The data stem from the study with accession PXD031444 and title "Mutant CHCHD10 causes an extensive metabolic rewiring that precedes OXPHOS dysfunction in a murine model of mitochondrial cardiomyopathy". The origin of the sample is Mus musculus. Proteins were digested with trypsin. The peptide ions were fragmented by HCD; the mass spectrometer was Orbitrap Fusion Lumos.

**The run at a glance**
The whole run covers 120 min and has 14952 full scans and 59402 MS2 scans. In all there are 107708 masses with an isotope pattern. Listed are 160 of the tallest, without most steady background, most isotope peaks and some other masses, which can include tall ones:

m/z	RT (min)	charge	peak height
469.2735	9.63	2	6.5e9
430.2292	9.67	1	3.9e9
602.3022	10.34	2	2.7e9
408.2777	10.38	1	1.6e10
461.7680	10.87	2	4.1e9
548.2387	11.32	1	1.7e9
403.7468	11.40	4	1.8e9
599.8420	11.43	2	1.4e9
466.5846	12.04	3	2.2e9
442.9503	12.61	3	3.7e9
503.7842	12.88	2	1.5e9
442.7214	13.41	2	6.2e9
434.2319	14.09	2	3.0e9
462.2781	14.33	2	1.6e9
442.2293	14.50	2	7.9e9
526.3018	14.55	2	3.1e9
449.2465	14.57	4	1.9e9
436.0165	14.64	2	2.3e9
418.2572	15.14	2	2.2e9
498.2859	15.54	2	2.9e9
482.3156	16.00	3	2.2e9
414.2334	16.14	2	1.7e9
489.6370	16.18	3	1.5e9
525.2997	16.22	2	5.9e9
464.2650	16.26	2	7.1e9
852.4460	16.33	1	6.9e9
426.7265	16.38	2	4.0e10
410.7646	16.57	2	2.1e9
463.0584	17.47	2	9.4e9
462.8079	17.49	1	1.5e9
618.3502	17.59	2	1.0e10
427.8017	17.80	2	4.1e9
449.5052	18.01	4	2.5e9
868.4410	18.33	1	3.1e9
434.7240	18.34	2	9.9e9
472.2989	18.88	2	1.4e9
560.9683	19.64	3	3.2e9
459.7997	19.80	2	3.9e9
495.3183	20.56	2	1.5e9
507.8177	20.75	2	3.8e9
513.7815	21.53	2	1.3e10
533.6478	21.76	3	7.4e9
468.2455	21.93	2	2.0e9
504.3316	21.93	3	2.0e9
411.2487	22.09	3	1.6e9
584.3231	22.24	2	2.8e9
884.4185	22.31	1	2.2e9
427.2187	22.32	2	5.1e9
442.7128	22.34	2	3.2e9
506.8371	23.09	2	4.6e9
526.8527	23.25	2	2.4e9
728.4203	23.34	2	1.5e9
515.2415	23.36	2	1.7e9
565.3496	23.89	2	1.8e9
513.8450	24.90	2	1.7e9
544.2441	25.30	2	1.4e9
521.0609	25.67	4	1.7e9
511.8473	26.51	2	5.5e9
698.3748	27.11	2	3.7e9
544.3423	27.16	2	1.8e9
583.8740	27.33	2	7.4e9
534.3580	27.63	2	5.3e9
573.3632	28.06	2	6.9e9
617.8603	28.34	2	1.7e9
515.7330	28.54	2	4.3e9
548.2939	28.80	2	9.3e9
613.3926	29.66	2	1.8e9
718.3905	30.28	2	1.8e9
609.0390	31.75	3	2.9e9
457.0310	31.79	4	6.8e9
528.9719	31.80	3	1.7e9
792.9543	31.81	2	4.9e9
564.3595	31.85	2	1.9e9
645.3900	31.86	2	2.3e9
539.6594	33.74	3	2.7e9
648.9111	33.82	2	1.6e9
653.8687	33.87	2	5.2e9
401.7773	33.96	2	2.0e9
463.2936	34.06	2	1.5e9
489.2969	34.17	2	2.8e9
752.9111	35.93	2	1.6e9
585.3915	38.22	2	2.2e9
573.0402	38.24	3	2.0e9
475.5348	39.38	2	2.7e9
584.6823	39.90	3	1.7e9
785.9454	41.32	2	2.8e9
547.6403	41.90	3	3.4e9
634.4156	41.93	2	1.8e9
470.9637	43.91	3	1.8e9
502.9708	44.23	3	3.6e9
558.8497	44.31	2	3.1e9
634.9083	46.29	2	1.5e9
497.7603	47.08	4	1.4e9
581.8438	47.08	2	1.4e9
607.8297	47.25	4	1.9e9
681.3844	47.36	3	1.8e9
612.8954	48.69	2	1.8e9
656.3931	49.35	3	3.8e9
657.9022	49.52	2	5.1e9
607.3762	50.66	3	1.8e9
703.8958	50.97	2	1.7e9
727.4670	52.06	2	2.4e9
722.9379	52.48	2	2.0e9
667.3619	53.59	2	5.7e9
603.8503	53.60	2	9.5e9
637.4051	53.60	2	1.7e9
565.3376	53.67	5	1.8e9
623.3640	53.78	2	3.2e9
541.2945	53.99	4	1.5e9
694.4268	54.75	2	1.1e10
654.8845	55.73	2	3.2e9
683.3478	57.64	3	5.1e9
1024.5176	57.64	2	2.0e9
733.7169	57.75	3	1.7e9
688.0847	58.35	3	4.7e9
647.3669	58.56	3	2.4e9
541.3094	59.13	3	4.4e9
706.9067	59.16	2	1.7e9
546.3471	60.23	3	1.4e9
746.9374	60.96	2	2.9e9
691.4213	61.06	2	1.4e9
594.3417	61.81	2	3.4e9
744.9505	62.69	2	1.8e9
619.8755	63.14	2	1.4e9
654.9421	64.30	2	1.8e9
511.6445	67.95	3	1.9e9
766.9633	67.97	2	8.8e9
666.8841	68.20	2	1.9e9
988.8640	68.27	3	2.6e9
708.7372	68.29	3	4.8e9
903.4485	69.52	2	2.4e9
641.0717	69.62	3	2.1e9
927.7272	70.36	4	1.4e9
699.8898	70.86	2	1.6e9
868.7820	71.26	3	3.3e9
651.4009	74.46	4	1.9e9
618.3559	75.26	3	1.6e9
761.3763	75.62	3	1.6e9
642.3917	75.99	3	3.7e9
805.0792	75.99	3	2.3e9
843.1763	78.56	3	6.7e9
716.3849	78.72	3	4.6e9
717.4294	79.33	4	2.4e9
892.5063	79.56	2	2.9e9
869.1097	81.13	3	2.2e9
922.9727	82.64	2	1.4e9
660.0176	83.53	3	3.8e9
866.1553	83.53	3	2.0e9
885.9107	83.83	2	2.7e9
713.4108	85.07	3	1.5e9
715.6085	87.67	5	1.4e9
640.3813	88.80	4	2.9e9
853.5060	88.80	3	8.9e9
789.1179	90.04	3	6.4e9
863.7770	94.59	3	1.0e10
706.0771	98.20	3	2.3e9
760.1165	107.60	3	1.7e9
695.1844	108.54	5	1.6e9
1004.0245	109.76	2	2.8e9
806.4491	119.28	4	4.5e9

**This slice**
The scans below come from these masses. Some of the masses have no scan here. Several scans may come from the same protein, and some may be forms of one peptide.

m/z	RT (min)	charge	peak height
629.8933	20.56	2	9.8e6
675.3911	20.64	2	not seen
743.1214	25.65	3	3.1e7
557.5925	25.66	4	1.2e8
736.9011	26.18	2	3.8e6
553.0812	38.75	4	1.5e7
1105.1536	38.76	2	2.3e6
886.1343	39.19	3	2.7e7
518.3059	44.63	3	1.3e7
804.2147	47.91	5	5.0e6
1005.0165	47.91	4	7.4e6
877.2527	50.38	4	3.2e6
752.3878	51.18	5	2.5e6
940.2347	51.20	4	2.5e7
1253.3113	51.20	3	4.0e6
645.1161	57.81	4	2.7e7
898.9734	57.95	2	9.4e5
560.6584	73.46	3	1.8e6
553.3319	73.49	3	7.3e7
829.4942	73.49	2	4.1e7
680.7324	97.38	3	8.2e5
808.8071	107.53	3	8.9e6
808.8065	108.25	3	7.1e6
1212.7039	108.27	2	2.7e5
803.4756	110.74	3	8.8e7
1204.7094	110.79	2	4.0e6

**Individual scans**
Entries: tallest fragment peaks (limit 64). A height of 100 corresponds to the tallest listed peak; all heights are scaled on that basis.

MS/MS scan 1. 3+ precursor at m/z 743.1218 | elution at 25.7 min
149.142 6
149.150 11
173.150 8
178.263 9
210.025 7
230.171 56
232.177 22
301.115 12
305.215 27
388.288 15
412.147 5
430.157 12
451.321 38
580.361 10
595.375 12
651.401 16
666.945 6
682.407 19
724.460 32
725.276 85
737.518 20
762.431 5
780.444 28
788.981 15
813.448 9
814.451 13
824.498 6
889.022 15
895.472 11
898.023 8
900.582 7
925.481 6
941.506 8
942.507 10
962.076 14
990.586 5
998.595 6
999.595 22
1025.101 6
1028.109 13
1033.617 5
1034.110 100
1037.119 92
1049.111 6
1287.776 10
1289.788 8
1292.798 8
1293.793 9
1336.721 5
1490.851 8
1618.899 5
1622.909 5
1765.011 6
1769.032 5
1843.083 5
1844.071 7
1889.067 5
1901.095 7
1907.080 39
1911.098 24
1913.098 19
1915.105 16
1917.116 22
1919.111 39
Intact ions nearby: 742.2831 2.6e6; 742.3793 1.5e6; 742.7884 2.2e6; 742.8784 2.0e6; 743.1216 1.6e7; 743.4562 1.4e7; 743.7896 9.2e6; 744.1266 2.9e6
Sequence: (+304.21)-K(+304.21)YK(+304.21)DEAEK(+304.21) 99%
What each peak is:
ion	m/z
tag ion	305.215
y1	451.321
y2	580.361
y3	651.401
b3++	666.945
b4++	724.460
b1	737.518
y4-H2O	762.431
y4	780.444
b5++	788.981
b6++	824.498
b7++	889.022
y5	895.472
b2	900.582
y7	1490.851

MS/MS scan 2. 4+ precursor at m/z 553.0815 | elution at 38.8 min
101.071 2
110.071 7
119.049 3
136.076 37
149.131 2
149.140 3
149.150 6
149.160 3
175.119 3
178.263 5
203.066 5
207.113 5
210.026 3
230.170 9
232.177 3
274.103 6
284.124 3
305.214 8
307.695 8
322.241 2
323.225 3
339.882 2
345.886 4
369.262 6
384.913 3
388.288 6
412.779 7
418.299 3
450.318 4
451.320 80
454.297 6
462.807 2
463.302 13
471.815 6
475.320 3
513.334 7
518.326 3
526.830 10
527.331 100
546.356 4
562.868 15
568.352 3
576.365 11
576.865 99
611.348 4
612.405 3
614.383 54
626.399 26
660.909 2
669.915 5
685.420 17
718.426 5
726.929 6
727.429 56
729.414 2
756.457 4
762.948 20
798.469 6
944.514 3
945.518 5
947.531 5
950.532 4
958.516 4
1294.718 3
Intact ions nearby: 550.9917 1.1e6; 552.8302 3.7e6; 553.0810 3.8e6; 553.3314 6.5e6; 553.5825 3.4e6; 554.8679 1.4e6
Sequence: (+304.21)-K(+304.21)STQVVSDAAYK(+304.21) 99%
What each peak is:
ion	m/z
Imm-Q	101.071
Imm-Y	136.076
internal-SD	203.066
internal-SDA	274.103
tag ion	305.214
y2++	307.695
b1++	369.262
b2++	412.779
y1	451.320
b3-H2O++	454.297
b3++	463.302
b4-H2O++	518.326
b4++	527.331
b5-NH3++	568.352
b5++	576.865
y2	614.383
b6++	626.399
b7-H2O++	660.909
b7++	669.915
y3	685.420
b8-H2O++	718.426
b8++	727.429
y4	756.457
b9++	762.948
b10++	798.469
y6	958.516

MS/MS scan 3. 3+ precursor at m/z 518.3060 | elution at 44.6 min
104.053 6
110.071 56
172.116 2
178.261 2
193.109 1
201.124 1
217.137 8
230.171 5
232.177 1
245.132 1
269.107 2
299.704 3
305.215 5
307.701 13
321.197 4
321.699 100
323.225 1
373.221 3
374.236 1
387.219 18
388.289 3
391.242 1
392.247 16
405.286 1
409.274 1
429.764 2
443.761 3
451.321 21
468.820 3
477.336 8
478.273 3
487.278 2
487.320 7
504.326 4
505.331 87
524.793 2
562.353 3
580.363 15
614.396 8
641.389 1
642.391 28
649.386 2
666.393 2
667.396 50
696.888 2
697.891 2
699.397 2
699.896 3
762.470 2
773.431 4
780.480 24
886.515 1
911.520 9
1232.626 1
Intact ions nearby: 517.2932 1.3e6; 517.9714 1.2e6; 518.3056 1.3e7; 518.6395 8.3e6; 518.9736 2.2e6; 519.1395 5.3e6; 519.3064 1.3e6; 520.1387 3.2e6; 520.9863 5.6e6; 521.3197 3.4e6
Sequence: (+304.21)-SLHMLSEK(+304.21) 99%
What each peak is:
ion	m/z
Imm-M	104.053
Imm-H	110.071
internal-LS	201.124
internal-ML-CO	217.137
internal-ML	245.132
internal-HM	269.107
tag ion	305.215
b3++	321.699
b4++	387.219
b1	392.247
b5++	443.761
y1	451.321
a2	477.336
b6-H2O++	478.273
b6++	487.278
b2-H2O	487.320
b2	505.331
y6++	524.793
y2-H2O	562.353
y2	580.363
a3	614.396
b3	642.391
y3-H2O	649.386
y3	667.396
y4-H2O	762.470
b4	773.431
y4	780.480
b5	886.515
y5	911.520

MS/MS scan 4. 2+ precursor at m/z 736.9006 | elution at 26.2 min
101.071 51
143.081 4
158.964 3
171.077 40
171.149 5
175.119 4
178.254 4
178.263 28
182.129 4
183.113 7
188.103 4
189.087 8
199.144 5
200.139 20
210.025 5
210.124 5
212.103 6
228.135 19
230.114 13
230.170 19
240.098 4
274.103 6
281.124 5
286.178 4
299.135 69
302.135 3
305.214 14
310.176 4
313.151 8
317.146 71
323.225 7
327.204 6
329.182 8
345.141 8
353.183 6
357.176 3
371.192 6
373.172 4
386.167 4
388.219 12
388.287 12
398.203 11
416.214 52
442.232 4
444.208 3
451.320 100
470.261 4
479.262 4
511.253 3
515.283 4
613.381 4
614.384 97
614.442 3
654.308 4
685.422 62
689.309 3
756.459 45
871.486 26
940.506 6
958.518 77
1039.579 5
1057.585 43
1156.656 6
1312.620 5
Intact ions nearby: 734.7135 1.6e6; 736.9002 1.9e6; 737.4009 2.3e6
Relative to scan 2, the neutral mass is about 736.51 Da lighter. The peaks in common include that scan's y1, y2, y3, y4 and y6.
Sequence: STQVVSDAAYK(+304.21) 99%
What each peak is:
ion	m/z
Imm-Q	101.071
internal-AA	143.081
b2-H2O	171.077
internal-VV-CO	171.149
b2	189.087
internal-VV	199.144
internal-QV-CO	200.139
internal-TQ-H2O	212.103
internal-QV	228.135
internal-TQ	230.114
internal-SDA	274.103
internal-VVS	286.178
b3-H2O	299.135
internal-VSD	302.135
tag ion	305.214
b3	317.146
internal-QVV	327.204
internal-TQV	329.182
internal-SDAA	345.141
internal-VSDA	373.172
a4	388.219
b4-H2O	398.203
b4	416.214
y1	451.320
b5	515.283
y2	614.384
y3	685.422
y4	756.459
y5	871.486
y6-H2O	940.506
y6	958.518
y7-H2O	1039.579
y7	1057.585
y8	1156.656

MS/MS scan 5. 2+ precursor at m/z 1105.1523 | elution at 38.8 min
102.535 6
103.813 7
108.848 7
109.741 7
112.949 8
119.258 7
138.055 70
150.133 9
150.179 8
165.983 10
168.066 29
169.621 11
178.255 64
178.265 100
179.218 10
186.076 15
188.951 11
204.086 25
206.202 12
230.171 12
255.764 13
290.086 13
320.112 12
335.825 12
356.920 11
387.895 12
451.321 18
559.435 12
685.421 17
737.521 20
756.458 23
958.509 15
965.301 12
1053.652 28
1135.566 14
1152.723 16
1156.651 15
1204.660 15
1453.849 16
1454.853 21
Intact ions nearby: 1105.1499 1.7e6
The same neutral mass as scan 2, at another charge and at about the same time. Recurring here: scan 2's y1, y3, y4 and y6.
Sequence: (+304.21)-K(+304.21)STQVVSDAAYK(+304.21) 99%
What each peak is:
ion	m/z
y1	451.321
y3	685.421
b1	737.521
y4	756.458
y6	958.509
b4	1053.652
b5	1152.723
y8	1156.651
b8	1453.849
b8 iso1	1454.853

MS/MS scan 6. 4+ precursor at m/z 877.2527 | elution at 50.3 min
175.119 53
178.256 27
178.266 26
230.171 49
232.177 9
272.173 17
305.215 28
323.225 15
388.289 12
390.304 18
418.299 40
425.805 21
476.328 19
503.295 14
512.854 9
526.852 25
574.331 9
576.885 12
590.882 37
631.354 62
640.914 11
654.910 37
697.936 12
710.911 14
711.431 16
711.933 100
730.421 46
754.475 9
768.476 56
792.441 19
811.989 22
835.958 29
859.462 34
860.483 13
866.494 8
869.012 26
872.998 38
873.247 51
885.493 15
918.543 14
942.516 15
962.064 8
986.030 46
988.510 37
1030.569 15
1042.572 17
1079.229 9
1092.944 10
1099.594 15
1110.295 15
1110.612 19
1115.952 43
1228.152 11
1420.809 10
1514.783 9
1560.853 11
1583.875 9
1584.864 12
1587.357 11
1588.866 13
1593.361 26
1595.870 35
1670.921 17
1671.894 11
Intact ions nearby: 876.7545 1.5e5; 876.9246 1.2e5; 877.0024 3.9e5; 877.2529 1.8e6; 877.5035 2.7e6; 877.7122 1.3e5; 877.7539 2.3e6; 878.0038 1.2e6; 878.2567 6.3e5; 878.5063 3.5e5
Sequence: (+304.21)-IK(+304.21)TTQQNISNVSYK(+304.21)EEVGAGTAVR 99%
What each peak is:
ion	m/z
y1	175.119
tag ion	305.215
a1	390.304
b1	418.299
b2++	425.805
b3++	476.328
y5	503.295
b4++	526.852
y6	574.331
b5++	590.882
y7	631.354
b6++	654.910
y11++	710.911
b7++	711.933
y8	730.421
b8++	768.476
y12++	792.441
b9++	811.989
y13++	835.958
y9	859.462
b10++	869.012
precursor-NH3++++	872.998
precursor-NH3++++ iso1	873.247
y14++	885.493
b11++	918.543
y15++	942.516
b12++	962.064
y16++	986.030
y10	988.510
y17++	1042.572
y18++	1099.594
y11	1420.809
y12	1583.875
y13	1670.921

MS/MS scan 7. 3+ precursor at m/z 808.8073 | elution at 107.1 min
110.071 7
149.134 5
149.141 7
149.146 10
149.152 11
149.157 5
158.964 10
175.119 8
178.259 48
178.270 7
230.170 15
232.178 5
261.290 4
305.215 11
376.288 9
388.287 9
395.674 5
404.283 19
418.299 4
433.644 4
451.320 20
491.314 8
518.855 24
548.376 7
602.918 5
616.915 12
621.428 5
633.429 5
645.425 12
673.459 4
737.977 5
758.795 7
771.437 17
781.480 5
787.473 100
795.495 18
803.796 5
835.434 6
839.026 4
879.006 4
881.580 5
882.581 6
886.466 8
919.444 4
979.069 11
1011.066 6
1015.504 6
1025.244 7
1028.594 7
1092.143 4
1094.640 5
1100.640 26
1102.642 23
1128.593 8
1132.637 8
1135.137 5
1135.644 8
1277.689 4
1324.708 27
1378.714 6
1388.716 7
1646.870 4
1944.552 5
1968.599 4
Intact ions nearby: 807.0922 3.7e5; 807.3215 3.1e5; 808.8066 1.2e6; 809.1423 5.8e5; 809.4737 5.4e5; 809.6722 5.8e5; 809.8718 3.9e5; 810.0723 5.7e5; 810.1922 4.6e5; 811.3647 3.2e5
Sequence: (+304.21)-VSLK(+304.21)PVIEDLSM(+15.99)ELAR 99%
What each peak is:
ion	m/z
y1	175.119
tag ion	305.215
a1	376.288
b1	404.283
b2	491.314
b4++	518.855
b6++	616.915
b7++	673.459
b8++	737.977
y7-CH4SO	771.437
precursor-CH4SO+++	787.473
b9++	795.495
y7	835.434
y8-CH4SO	886.466
y15-CH4SO++	979.069
y15++	1011.066
y9-CH4SO	1015.504
y10-CH4SO	1128.593
y12-CH4SO	1324.708
y12	1388.716

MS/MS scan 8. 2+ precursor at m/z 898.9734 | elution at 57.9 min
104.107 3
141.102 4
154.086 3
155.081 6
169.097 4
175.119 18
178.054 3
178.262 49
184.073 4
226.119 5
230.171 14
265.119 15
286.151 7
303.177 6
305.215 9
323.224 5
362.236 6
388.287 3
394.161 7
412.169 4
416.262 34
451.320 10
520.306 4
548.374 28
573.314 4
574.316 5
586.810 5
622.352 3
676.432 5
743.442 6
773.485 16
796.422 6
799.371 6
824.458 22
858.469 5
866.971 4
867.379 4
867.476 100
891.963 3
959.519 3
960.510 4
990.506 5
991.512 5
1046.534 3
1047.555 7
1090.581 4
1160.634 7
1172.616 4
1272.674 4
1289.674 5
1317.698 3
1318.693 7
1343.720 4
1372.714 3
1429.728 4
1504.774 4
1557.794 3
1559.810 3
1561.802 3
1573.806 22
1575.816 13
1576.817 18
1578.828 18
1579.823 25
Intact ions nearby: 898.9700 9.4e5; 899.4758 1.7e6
Sequence: (+304.21)-GM(+15.99)ELSSEVLDIQR 90%
What each peak is:
ion	m/z
y1	175.119
y2-NH3	286.151
y2	303.177
tag ion	305.215
b1	362.236
y3	416.262
b3-CH4SO	574.316
y6	743.442
precursor-CH4SO++	866.971
y8	959.519
b7-CH4SO	990.506
b7-CH4SO iso1	991.512

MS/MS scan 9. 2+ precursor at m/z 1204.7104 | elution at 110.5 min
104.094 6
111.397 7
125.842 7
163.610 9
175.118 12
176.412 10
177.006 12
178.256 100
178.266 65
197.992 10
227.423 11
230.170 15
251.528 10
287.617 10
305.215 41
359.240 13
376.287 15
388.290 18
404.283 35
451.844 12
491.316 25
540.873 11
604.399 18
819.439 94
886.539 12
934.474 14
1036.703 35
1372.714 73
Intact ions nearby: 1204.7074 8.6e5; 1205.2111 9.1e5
Against scan 7, this peptide measures about 15.99 Da lighter. Shared peaks include scan 7's b1, b2 and y1. Shifted by that mass: scan 7's y7 to 819.439, y12 to 1372.714.
Sequence: (+304.21)-VSLK(+304.21)PVIEDLSMELAR 99%
What each peak is:
ion	m/z
y1	175.118
tag ion	305.215
y3	359.240
a1	376.287
b1	404.283
b2	491.316
b3	604.399
y7	819.439
b11-H2O++	886.539
y8	934.474
b4	1036.703
y12	1372.714

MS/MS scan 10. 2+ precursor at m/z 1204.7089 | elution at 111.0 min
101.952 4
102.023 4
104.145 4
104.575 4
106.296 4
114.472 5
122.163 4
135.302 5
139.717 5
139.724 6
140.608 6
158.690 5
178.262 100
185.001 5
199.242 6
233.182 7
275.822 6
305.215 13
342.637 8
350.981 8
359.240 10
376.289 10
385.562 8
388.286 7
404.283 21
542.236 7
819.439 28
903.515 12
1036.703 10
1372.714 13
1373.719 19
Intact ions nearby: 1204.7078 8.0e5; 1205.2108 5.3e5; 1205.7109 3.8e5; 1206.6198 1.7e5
Same precursor as scan 9. The peaks in common include scan 9's b1, b4, y3, y7 and y12.
Sequence: (+304.21)-VSLK(+304.21)PVIEDLSMELAR 90%
What each peak is:
ion	m/z
tag ion	305.215
y3	359.240
a1	376.289
b1	404.283
y7	819.439
b4	1036.703
y12	1372.714
y12 iso1	1373.719

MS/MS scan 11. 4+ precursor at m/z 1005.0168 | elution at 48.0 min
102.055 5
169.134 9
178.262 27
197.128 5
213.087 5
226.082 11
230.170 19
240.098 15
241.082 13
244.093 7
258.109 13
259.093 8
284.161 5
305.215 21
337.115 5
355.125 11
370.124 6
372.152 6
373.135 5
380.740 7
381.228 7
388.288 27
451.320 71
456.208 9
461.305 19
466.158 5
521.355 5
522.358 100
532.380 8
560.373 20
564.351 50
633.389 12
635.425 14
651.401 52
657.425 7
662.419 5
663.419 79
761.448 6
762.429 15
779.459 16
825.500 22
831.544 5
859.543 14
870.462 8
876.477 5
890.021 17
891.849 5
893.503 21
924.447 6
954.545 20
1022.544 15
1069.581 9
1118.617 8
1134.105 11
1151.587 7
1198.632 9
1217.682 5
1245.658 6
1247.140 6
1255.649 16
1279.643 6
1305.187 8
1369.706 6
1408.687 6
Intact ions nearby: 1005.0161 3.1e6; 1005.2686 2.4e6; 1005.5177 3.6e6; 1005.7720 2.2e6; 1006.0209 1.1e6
Sequence: MK(+304.21)VPVSGDVK(+304.21)EETEEENVEQEENQEAK(+304.21) 98%
What each peak is:
ion	m/z
Imm-E	102.055
internal-VP-CO	169.134
internal-VP	197.128
internal-EN-H2O	226.082
internal-EQ-H2O	240.098
internal-EE-H2O	241.082
internal-EN	244.093
internal-EQ	258.109
internal-EE	259.093
internal-PVS	284.161
tag ion	305.215
internal-EEN-H2O	355.125
internal-ENQ	372.152
internal-EEN	373.135
b4++	380.740
y4-H2O++	381.228
y1	451.320
internal-PVSGD	456.208
y2	522.358
internal-K(+304.21)V	532.380
b2	564.351
y3-H2O	633.389
a3	635.425
y3	651.401
b3	663.419
y4-H2O	761.448
y4-NH3	762.429
y4	779.459
b10++	825.500
a5	831.544
b5	859.543
b18+++	870.462
y5-NH3	876.477
b11++	890.021
y5	893.503
b12++	954.545
y6	1022.544
b14++	1069.581
b8	1118.617
b15++	1134.105
y7	1151.587
b16++	1198.632
b9	1217.682
b17-NH3++	1247.140
b17++	1255.649
y8	1279.643
b18++	1305.187
b19++	1369.706
y9	1408.687

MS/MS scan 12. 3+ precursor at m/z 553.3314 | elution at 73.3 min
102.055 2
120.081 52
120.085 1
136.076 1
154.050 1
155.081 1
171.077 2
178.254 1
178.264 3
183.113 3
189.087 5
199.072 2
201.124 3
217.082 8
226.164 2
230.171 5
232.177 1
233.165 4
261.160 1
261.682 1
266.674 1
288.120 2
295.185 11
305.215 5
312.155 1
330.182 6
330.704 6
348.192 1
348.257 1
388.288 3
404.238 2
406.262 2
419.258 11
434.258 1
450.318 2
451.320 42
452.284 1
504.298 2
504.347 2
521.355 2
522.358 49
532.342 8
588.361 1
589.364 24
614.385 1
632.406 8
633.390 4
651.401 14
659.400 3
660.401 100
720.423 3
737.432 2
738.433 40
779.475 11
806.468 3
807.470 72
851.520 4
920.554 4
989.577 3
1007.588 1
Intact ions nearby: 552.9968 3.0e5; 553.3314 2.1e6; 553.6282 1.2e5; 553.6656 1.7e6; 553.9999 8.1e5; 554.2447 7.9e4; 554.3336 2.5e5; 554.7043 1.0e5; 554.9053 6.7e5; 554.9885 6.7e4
Sequence: (+304.21)-NIGAFISEAK(+304.21) 99%
What each peak is:
ion	m/z
Imm-E	102.055
Imm-F	120.081
internal-IS-H2O	183.113
internal-SE-CO	189.087
internal-SE-H2O	199.072
internal-IS	201.124
internal-SE	217.082
y1++	226.164
internal-FI-CO	233.165
internal-FI	261.160
y2++	261.682
internal-SEA	288.120
tag ion	305.215
internal-FIS-H2O	330.182
internal-FIS	348.192
b1	419.258
y1	451.320
a2	504.347
y2	522.358
b2	532.342
b3	589.364
a4	632.406
y3-H2O	633.390
y3	651.401
b4	660.401
y4-H2O	720.423
y4	738.433
a5	779.475
b5	807.470
y5	851.520
b6	920.554
b7-H2O	989.577
b7	1007.588

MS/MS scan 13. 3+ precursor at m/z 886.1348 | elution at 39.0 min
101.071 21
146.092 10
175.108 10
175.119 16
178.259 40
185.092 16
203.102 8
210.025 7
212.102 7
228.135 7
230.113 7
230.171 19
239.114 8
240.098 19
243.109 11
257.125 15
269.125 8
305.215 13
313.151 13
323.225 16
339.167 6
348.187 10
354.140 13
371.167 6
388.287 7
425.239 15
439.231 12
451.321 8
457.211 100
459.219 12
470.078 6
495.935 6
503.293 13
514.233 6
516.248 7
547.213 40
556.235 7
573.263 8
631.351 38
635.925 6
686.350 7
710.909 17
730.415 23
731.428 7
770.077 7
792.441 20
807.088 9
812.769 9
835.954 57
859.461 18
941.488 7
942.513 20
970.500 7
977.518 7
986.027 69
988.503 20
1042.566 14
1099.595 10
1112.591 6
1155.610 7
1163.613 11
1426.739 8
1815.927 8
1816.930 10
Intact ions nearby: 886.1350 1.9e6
Relative to scan 6, this peptide measures about 849.60 Da lighter. Recurring here: that scan's y10, y11++, y12++, y13++, y15++, y16++, y17++ and y18++.
Sequence: TTQQNISNVSYK(+304.21)EEVGAGTAVR 99%
What each peak is:
ion	m/z
Imm-Q	101.071
a2	175.108
y1	175.119
b2-H2O	185.092
b2	203.102
internal-TQ-H2O	212.102
internal-NI	228.135
internal-TQ	230.113
internal-QN	243.109
internal-QQ	257.125
tag ion	305.215
b3-H2O	313.151
internal-QQN	371.167
b4	459.219
y5	503.293
b5-NH3	556.235
b5	573.263
y7	631.351
b6	686.350
y11++	710.909
y8	730.415
y12++	792.441
y13++	835.954
y9	859.461
y15++	942.513
y10-H2O	970.500
y16-NH3++	977.518
y16++	986.027
y10	988.503
y17++	1042.566
y18++	1099.595
y19++	1163.613

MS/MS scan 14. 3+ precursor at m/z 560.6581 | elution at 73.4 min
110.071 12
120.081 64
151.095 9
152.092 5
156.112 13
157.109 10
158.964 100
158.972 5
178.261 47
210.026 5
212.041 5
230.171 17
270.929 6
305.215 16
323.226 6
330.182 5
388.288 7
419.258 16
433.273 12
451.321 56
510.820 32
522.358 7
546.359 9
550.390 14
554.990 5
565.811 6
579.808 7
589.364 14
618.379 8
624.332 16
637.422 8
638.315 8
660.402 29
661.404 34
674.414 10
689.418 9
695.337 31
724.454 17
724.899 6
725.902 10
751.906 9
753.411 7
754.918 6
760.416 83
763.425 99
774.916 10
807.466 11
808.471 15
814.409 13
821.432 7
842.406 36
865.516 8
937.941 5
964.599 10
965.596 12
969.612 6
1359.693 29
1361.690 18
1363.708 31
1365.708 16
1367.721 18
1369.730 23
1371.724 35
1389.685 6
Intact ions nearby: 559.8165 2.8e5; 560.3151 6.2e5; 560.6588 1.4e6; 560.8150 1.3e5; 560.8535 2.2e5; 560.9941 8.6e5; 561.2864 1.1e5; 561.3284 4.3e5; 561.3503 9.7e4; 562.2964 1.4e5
Against scan 12, this peptide measures about 21.98 Da heavier. The peaks in common include scan 12's b1, b3, b4, b5, y1 and y2. Moved by the same mass: scan 12's y4 to 760.416.
Sequence: (+304.21)-NIGAFISEAK(+304.21) + a sodium ion in place of a proton (+21.982 Da) (site open) 90%
What each peak is:
ion	m/z
Imm-F	120.081
tag ion	305.215
b1	419.258
y1	451.321
y2	522.358
y8-H2O++	565.811
b3	589.364
b4	660.402
y4	760.416
b5	807.466

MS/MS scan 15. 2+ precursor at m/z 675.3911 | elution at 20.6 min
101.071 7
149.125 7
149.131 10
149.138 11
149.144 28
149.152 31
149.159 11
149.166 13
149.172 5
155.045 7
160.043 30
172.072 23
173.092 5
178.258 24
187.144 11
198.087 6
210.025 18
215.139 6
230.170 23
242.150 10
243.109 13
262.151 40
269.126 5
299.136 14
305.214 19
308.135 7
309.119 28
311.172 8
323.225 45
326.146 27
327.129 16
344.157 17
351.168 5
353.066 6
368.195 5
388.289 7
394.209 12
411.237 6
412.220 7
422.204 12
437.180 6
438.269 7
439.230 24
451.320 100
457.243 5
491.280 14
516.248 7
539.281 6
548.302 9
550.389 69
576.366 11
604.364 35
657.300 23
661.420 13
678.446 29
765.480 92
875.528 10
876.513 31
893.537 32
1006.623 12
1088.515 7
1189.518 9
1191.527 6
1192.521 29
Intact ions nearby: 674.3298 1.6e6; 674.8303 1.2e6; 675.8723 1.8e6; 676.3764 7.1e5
Sequence: GNATLQSQVK(+304.21) 99%
What each peak is:
ion	m/z
Imm-Q	101.071
b2-NH3	155.045
b2	172.072
internal-AT	173.092
internal-TL-CO	187.144
internal-TL	215.139
internal-LQ	242.150
b3	243.109
tag ion	305.214
b4-H2O	326.146
b4-NH3	327.129
b4	344.157
y5-H2O++	438.269
b5-H2O	439.230
y1	451.320
b5	457.243
y2	550.389
y3-NH3	661.420
y3	678.446
y4	765.480
y5-H2O	875.528
y5-NH3	876.513
y5	893.537
y6	1006.623

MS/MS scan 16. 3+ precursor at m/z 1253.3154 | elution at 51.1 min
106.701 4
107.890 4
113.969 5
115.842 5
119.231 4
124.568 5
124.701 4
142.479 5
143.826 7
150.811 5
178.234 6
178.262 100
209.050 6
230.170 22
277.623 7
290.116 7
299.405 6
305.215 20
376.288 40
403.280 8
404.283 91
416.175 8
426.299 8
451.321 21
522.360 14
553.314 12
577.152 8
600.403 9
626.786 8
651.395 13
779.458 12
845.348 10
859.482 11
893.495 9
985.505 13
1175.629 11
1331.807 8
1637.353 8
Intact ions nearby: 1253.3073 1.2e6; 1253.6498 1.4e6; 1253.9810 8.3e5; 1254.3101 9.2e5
Compared with scan 11, the neutral mass is about 259.11 Da lighter. The peaks in common include scan 11's y1, y2, y3, y4 and y5. Shifted by that mass, divided by the ion's charge: scan 11's b18++ to 1175.629 (b16++ here).
Sequence: (+304.21)-VPVSGDVK(+304.21)EETEEENVEQEENQEAK(+304.21) 90%
What each peak is:
ion	m/z
tag ion	305.215
a1	376.288
b1	404.283
y1	451.321
y2	522.360
b3	600.403
y3	651.395
y4	779.458
b6	859.482
y5	893.495
b16++	1175.629

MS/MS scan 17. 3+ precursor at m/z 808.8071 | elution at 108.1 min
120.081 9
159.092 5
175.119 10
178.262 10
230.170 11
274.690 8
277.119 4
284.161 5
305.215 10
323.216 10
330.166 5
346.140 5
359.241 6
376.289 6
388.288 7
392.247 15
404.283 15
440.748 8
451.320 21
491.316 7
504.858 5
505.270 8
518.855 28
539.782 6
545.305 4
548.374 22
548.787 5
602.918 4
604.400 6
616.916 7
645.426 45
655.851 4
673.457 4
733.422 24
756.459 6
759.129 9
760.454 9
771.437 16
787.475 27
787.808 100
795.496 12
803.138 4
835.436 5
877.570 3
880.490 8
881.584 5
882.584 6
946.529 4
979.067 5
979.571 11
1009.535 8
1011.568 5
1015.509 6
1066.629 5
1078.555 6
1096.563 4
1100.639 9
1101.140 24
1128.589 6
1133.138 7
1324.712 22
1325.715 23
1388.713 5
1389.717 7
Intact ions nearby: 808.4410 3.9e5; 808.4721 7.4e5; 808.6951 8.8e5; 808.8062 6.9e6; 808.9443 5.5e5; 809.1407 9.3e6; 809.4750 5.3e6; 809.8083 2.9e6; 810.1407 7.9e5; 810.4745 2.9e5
Same precursor as scan 7. The peaks in common include scan 7's b2, b4++, b6++, b7++, b9++, y1, y7 and y12.
Sequence: (+304.21)-VSLK(+304.21)PVIEDLSM(+15.99)ELAR 99%
What each peak is:
ion	m/z
y1	175.119
tag ion	305.215
y3	359.241
a1	376.289
b1	404.283
b2	491.316
b4++	518.855
b3	604.400
b6++	616.916
b7++	673.457
y7-CH4SO	771.437
precursor-CH4SO+++	787.475
b9++	795.496
precursor-NH3+++	803.138
y7	835.436
y9-CH4SO	1015.509
y10-CH4SO	1128.589
y12-CH4SO	1324.712
y12-CH4SO iso1	1325.715
y12	1388.713
y12 iso1	1389.717
Probably mixed in: (+304.21)-SPPFFESLTLDLQPPK(+304.21), charge 3, m/z 808.79; its peaks: y1 451.320, y2 548.374, y3 645.426, b4 733.422, b5 880.490, b6 1009.535, b7 1096.563

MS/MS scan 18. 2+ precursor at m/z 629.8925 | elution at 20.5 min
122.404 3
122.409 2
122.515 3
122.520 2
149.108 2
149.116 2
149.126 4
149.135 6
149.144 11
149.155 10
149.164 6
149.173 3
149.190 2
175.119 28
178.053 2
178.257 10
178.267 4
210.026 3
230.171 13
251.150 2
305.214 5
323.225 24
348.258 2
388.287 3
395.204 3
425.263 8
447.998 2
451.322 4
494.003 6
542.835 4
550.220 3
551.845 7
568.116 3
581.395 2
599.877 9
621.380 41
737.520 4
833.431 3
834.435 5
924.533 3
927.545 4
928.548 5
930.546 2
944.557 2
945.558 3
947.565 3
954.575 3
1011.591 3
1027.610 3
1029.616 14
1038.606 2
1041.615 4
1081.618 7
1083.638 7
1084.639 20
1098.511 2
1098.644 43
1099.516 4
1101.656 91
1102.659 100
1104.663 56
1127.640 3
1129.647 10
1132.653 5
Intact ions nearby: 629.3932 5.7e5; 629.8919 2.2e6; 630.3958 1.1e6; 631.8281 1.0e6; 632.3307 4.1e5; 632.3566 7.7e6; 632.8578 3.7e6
Sequence: none found

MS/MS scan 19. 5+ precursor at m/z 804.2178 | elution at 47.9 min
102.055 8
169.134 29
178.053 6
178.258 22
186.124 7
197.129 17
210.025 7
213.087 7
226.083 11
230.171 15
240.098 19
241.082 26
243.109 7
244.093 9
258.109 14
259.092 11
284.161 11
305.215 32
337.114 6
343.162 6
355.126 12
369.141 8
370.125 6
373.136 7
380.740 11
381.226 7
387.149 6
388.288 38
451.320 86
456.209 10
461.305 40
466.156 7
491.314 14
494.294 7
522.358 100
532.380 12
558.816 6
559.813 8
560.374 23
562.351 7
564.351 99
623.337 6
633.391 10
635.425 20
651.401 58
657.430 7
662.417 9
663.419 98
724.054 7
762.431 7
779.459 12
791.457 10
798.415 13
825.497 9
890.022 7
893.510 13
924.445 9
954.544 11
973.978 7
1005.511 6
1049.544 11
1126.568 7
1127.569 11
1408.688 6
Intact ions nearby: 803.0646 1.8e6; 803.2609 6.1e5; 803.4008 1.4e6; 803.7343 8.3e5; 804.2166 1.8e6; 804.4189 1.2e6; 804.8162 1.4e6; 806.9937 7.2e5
Same neutral mass as scan 11, at another charge and at about the same time. Recurring here: that scan's b11++, b12++, y1, y2, y3, y4, y5 and y9.
Sequence: MK(+304.21)VPVSGDVK(+304.21)EETEEENVEQEENQEAK(+304.21) 99%
What each peak is:
ion	m/z
Imm-E	102.055
internal-VP-CO	169.134
internal-VP	197.129
internal-EN-H2O	226.083
internal-EQ-H2O	240.098
internal-EE-H2O	241.082
internal-NQ	243.109
internal-EN	244.093
internal-EQ	258.109
internal-EE	259.092
internal-PVS	284.161
tag ion	305.215
internal-ENV	343.162
internal-EEN-H2O	355.126
internal-EQE-H2O	369.141
internal-EEN	373.136
b4++	380.740
y4-H2O++	381.226
internal-EQE	387.149
y1	451.320
internal-PVSGD	456.209
y2	522.358
internal-K(+304.21)V	532.380
b8++	559.813
internal-K(+304.21)E	562.351
b2	564.351
y3-H2O	633.391
a3	635.425
y3	651.401
b3	663.419
y4-NH3	762.431
y4	779.459
b10++	825.497
b11++	890.022
y5	893.510
b12++	954.544
y9	1408.688

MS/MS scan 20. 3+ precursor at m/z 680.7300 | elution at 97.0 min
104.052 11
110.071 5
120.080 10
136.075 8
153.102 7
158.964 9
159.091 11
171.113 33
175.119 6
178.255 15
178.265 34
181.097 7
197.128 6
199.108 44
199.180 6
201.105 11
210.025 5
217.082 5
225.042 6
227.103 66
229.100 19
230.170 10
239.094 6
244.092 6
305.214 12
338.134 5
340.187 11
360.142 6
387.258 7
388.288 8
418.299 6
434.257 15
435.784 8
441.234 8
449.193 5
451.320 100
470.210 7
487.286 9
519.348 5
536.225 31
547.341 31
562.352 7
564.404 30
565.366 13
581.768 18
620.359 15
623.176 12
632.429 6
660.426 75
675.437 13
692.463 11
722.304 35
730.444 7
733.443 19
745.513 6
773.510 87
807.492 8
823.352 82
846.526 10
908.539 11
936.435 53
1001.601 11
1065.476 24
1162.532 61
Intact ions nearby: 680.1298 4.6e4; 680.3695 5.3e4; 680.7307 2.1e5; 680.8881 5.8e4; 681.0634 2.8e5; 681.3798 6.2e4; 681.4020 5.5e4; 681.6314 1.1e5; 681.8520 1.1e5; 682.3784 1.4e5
Sequence: (+304.21)-EILLPMMTDQLK(+304.21) 99%
What each peak is:
ion	m/z
Imm-M	104.052
tag ion	305.214
internal-PMM	360.142
b1	434.257
y1	451.320
a2	519.348
b2	547.341
y2	564.404
a3	632.429
b3	660.426
y3-NH3	675.437
y3	692.463
a4	745.513
b4	773.510
y4	807.492
y5	908.539
b6	1001.601

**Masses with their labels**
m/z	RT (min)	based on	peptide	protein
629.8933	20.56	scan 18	unknown	-
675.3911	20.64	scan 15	GNATLQSQVK(+304.21)	Nebl
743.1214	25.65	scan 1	(+304.21)-K(+304.21)YK(+304.21)DEAEK(+304.21)	Nebl
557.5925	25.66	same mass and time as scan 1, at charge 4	(+304.21)-K(+304.21)YK(+304.21)DEAEK(+304.21)	Nebl
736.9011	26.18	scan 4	STQVVSDAAYK(+304.21)	Nebl
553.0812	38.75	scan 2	(+304.21)-K(+304.21)STQVVSDAAYK(+304.21)	Nebl
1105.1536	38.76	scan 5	(+304.21)-K(+304.21)STQVVSDAAYK(+304.21)	Nebl
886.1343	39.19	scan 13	TTQQNISNVSYK(+304.21)EEVGAGTAVR	Nebl
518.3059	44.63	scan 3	(+304.21)-SLHMLSEK(+304.21)	Nebl
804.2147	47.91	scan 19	MK(+304.21)VPVSGDVK(+304.21)EETEEENVEQEENQEAK(+304.21)	Nebl
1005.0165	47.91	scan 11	MK(+304.21)VPVSGDVK(+304.21)EETEEENVEQEENQEAK(+304.21)	Nebl
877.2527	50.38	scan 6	(+304.21)-IK(+304.21)TTQQNISNVSYK(+304.21)EEVGAGTAVR	Nebl
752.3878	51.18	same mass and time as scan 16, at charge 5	(+304.21)-VPVSGDVK(+304.21)EETEEENVEQEENQEAK(+304.21)	Nebl
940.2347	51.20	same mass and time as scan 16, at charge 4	(+304.21)-VPVSGDVK(+304.21)EETEEENVEQEENQEAK(+304.21)	Nebl
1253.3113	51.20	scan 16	(+304.21)-VPVSGDVK(+304.21)EETEEENVEQEENQEAK(+304.21)	Nebl
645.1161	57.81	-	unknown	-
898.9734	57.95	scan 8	(+304.21)-GM(+15.99)ELSSEVLDIQR	Nebl
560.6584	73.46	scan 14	(+304.21)-NIGAFISEAK(+304.21) with a sodium ion in place of a proton (+21.982 Da); the site is not settled	Nebl
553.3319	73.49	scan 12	(+304.21)-NIGAFISEAK(+304.21)	Nebl
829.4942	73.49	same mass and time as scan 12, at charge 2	(+304.21)-NIGAFISEAK(+304.21)	Nebl
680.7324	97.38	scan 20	(+304.21)-EILLPMMTDQLK(+304.21)	Dock1
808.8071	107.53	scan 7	(+304.21)-VSLK(+304.21)PVIEDLSM(+15.99)ELAR	Nebl
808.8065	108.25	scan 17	(+304.21)-VSLK(+304.21)PVIEDLSM(+15.99)ELAR	Nebl
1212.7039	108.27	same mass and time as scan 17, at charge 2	(+304.21)-VSLK(+304.21)PVIEDLSM(+15.99)ELAR	Nebl
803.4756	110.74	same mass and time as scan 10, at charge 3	(+304.21)-VSLK(+304.21)PVIEDLSMELAR	Nebl
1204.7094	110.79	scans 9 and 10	(+304.21)-VSLK(+304.21)PVIEDLSMELAR	Nebl

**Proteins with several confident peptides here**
- Scans 1, 2, 3, 4, 5, 6, 7, 8, 9, 10, 11, 12, 13, 14, 15, 16, 17 and 19: 12 peptides of Nebulette (Nebl, B7ZCI2). These scans cover residues 1-43, 79-88, 329-338, 424-436, 559-566, 583-606, 811-822 and 865-872 of its 1014 residues.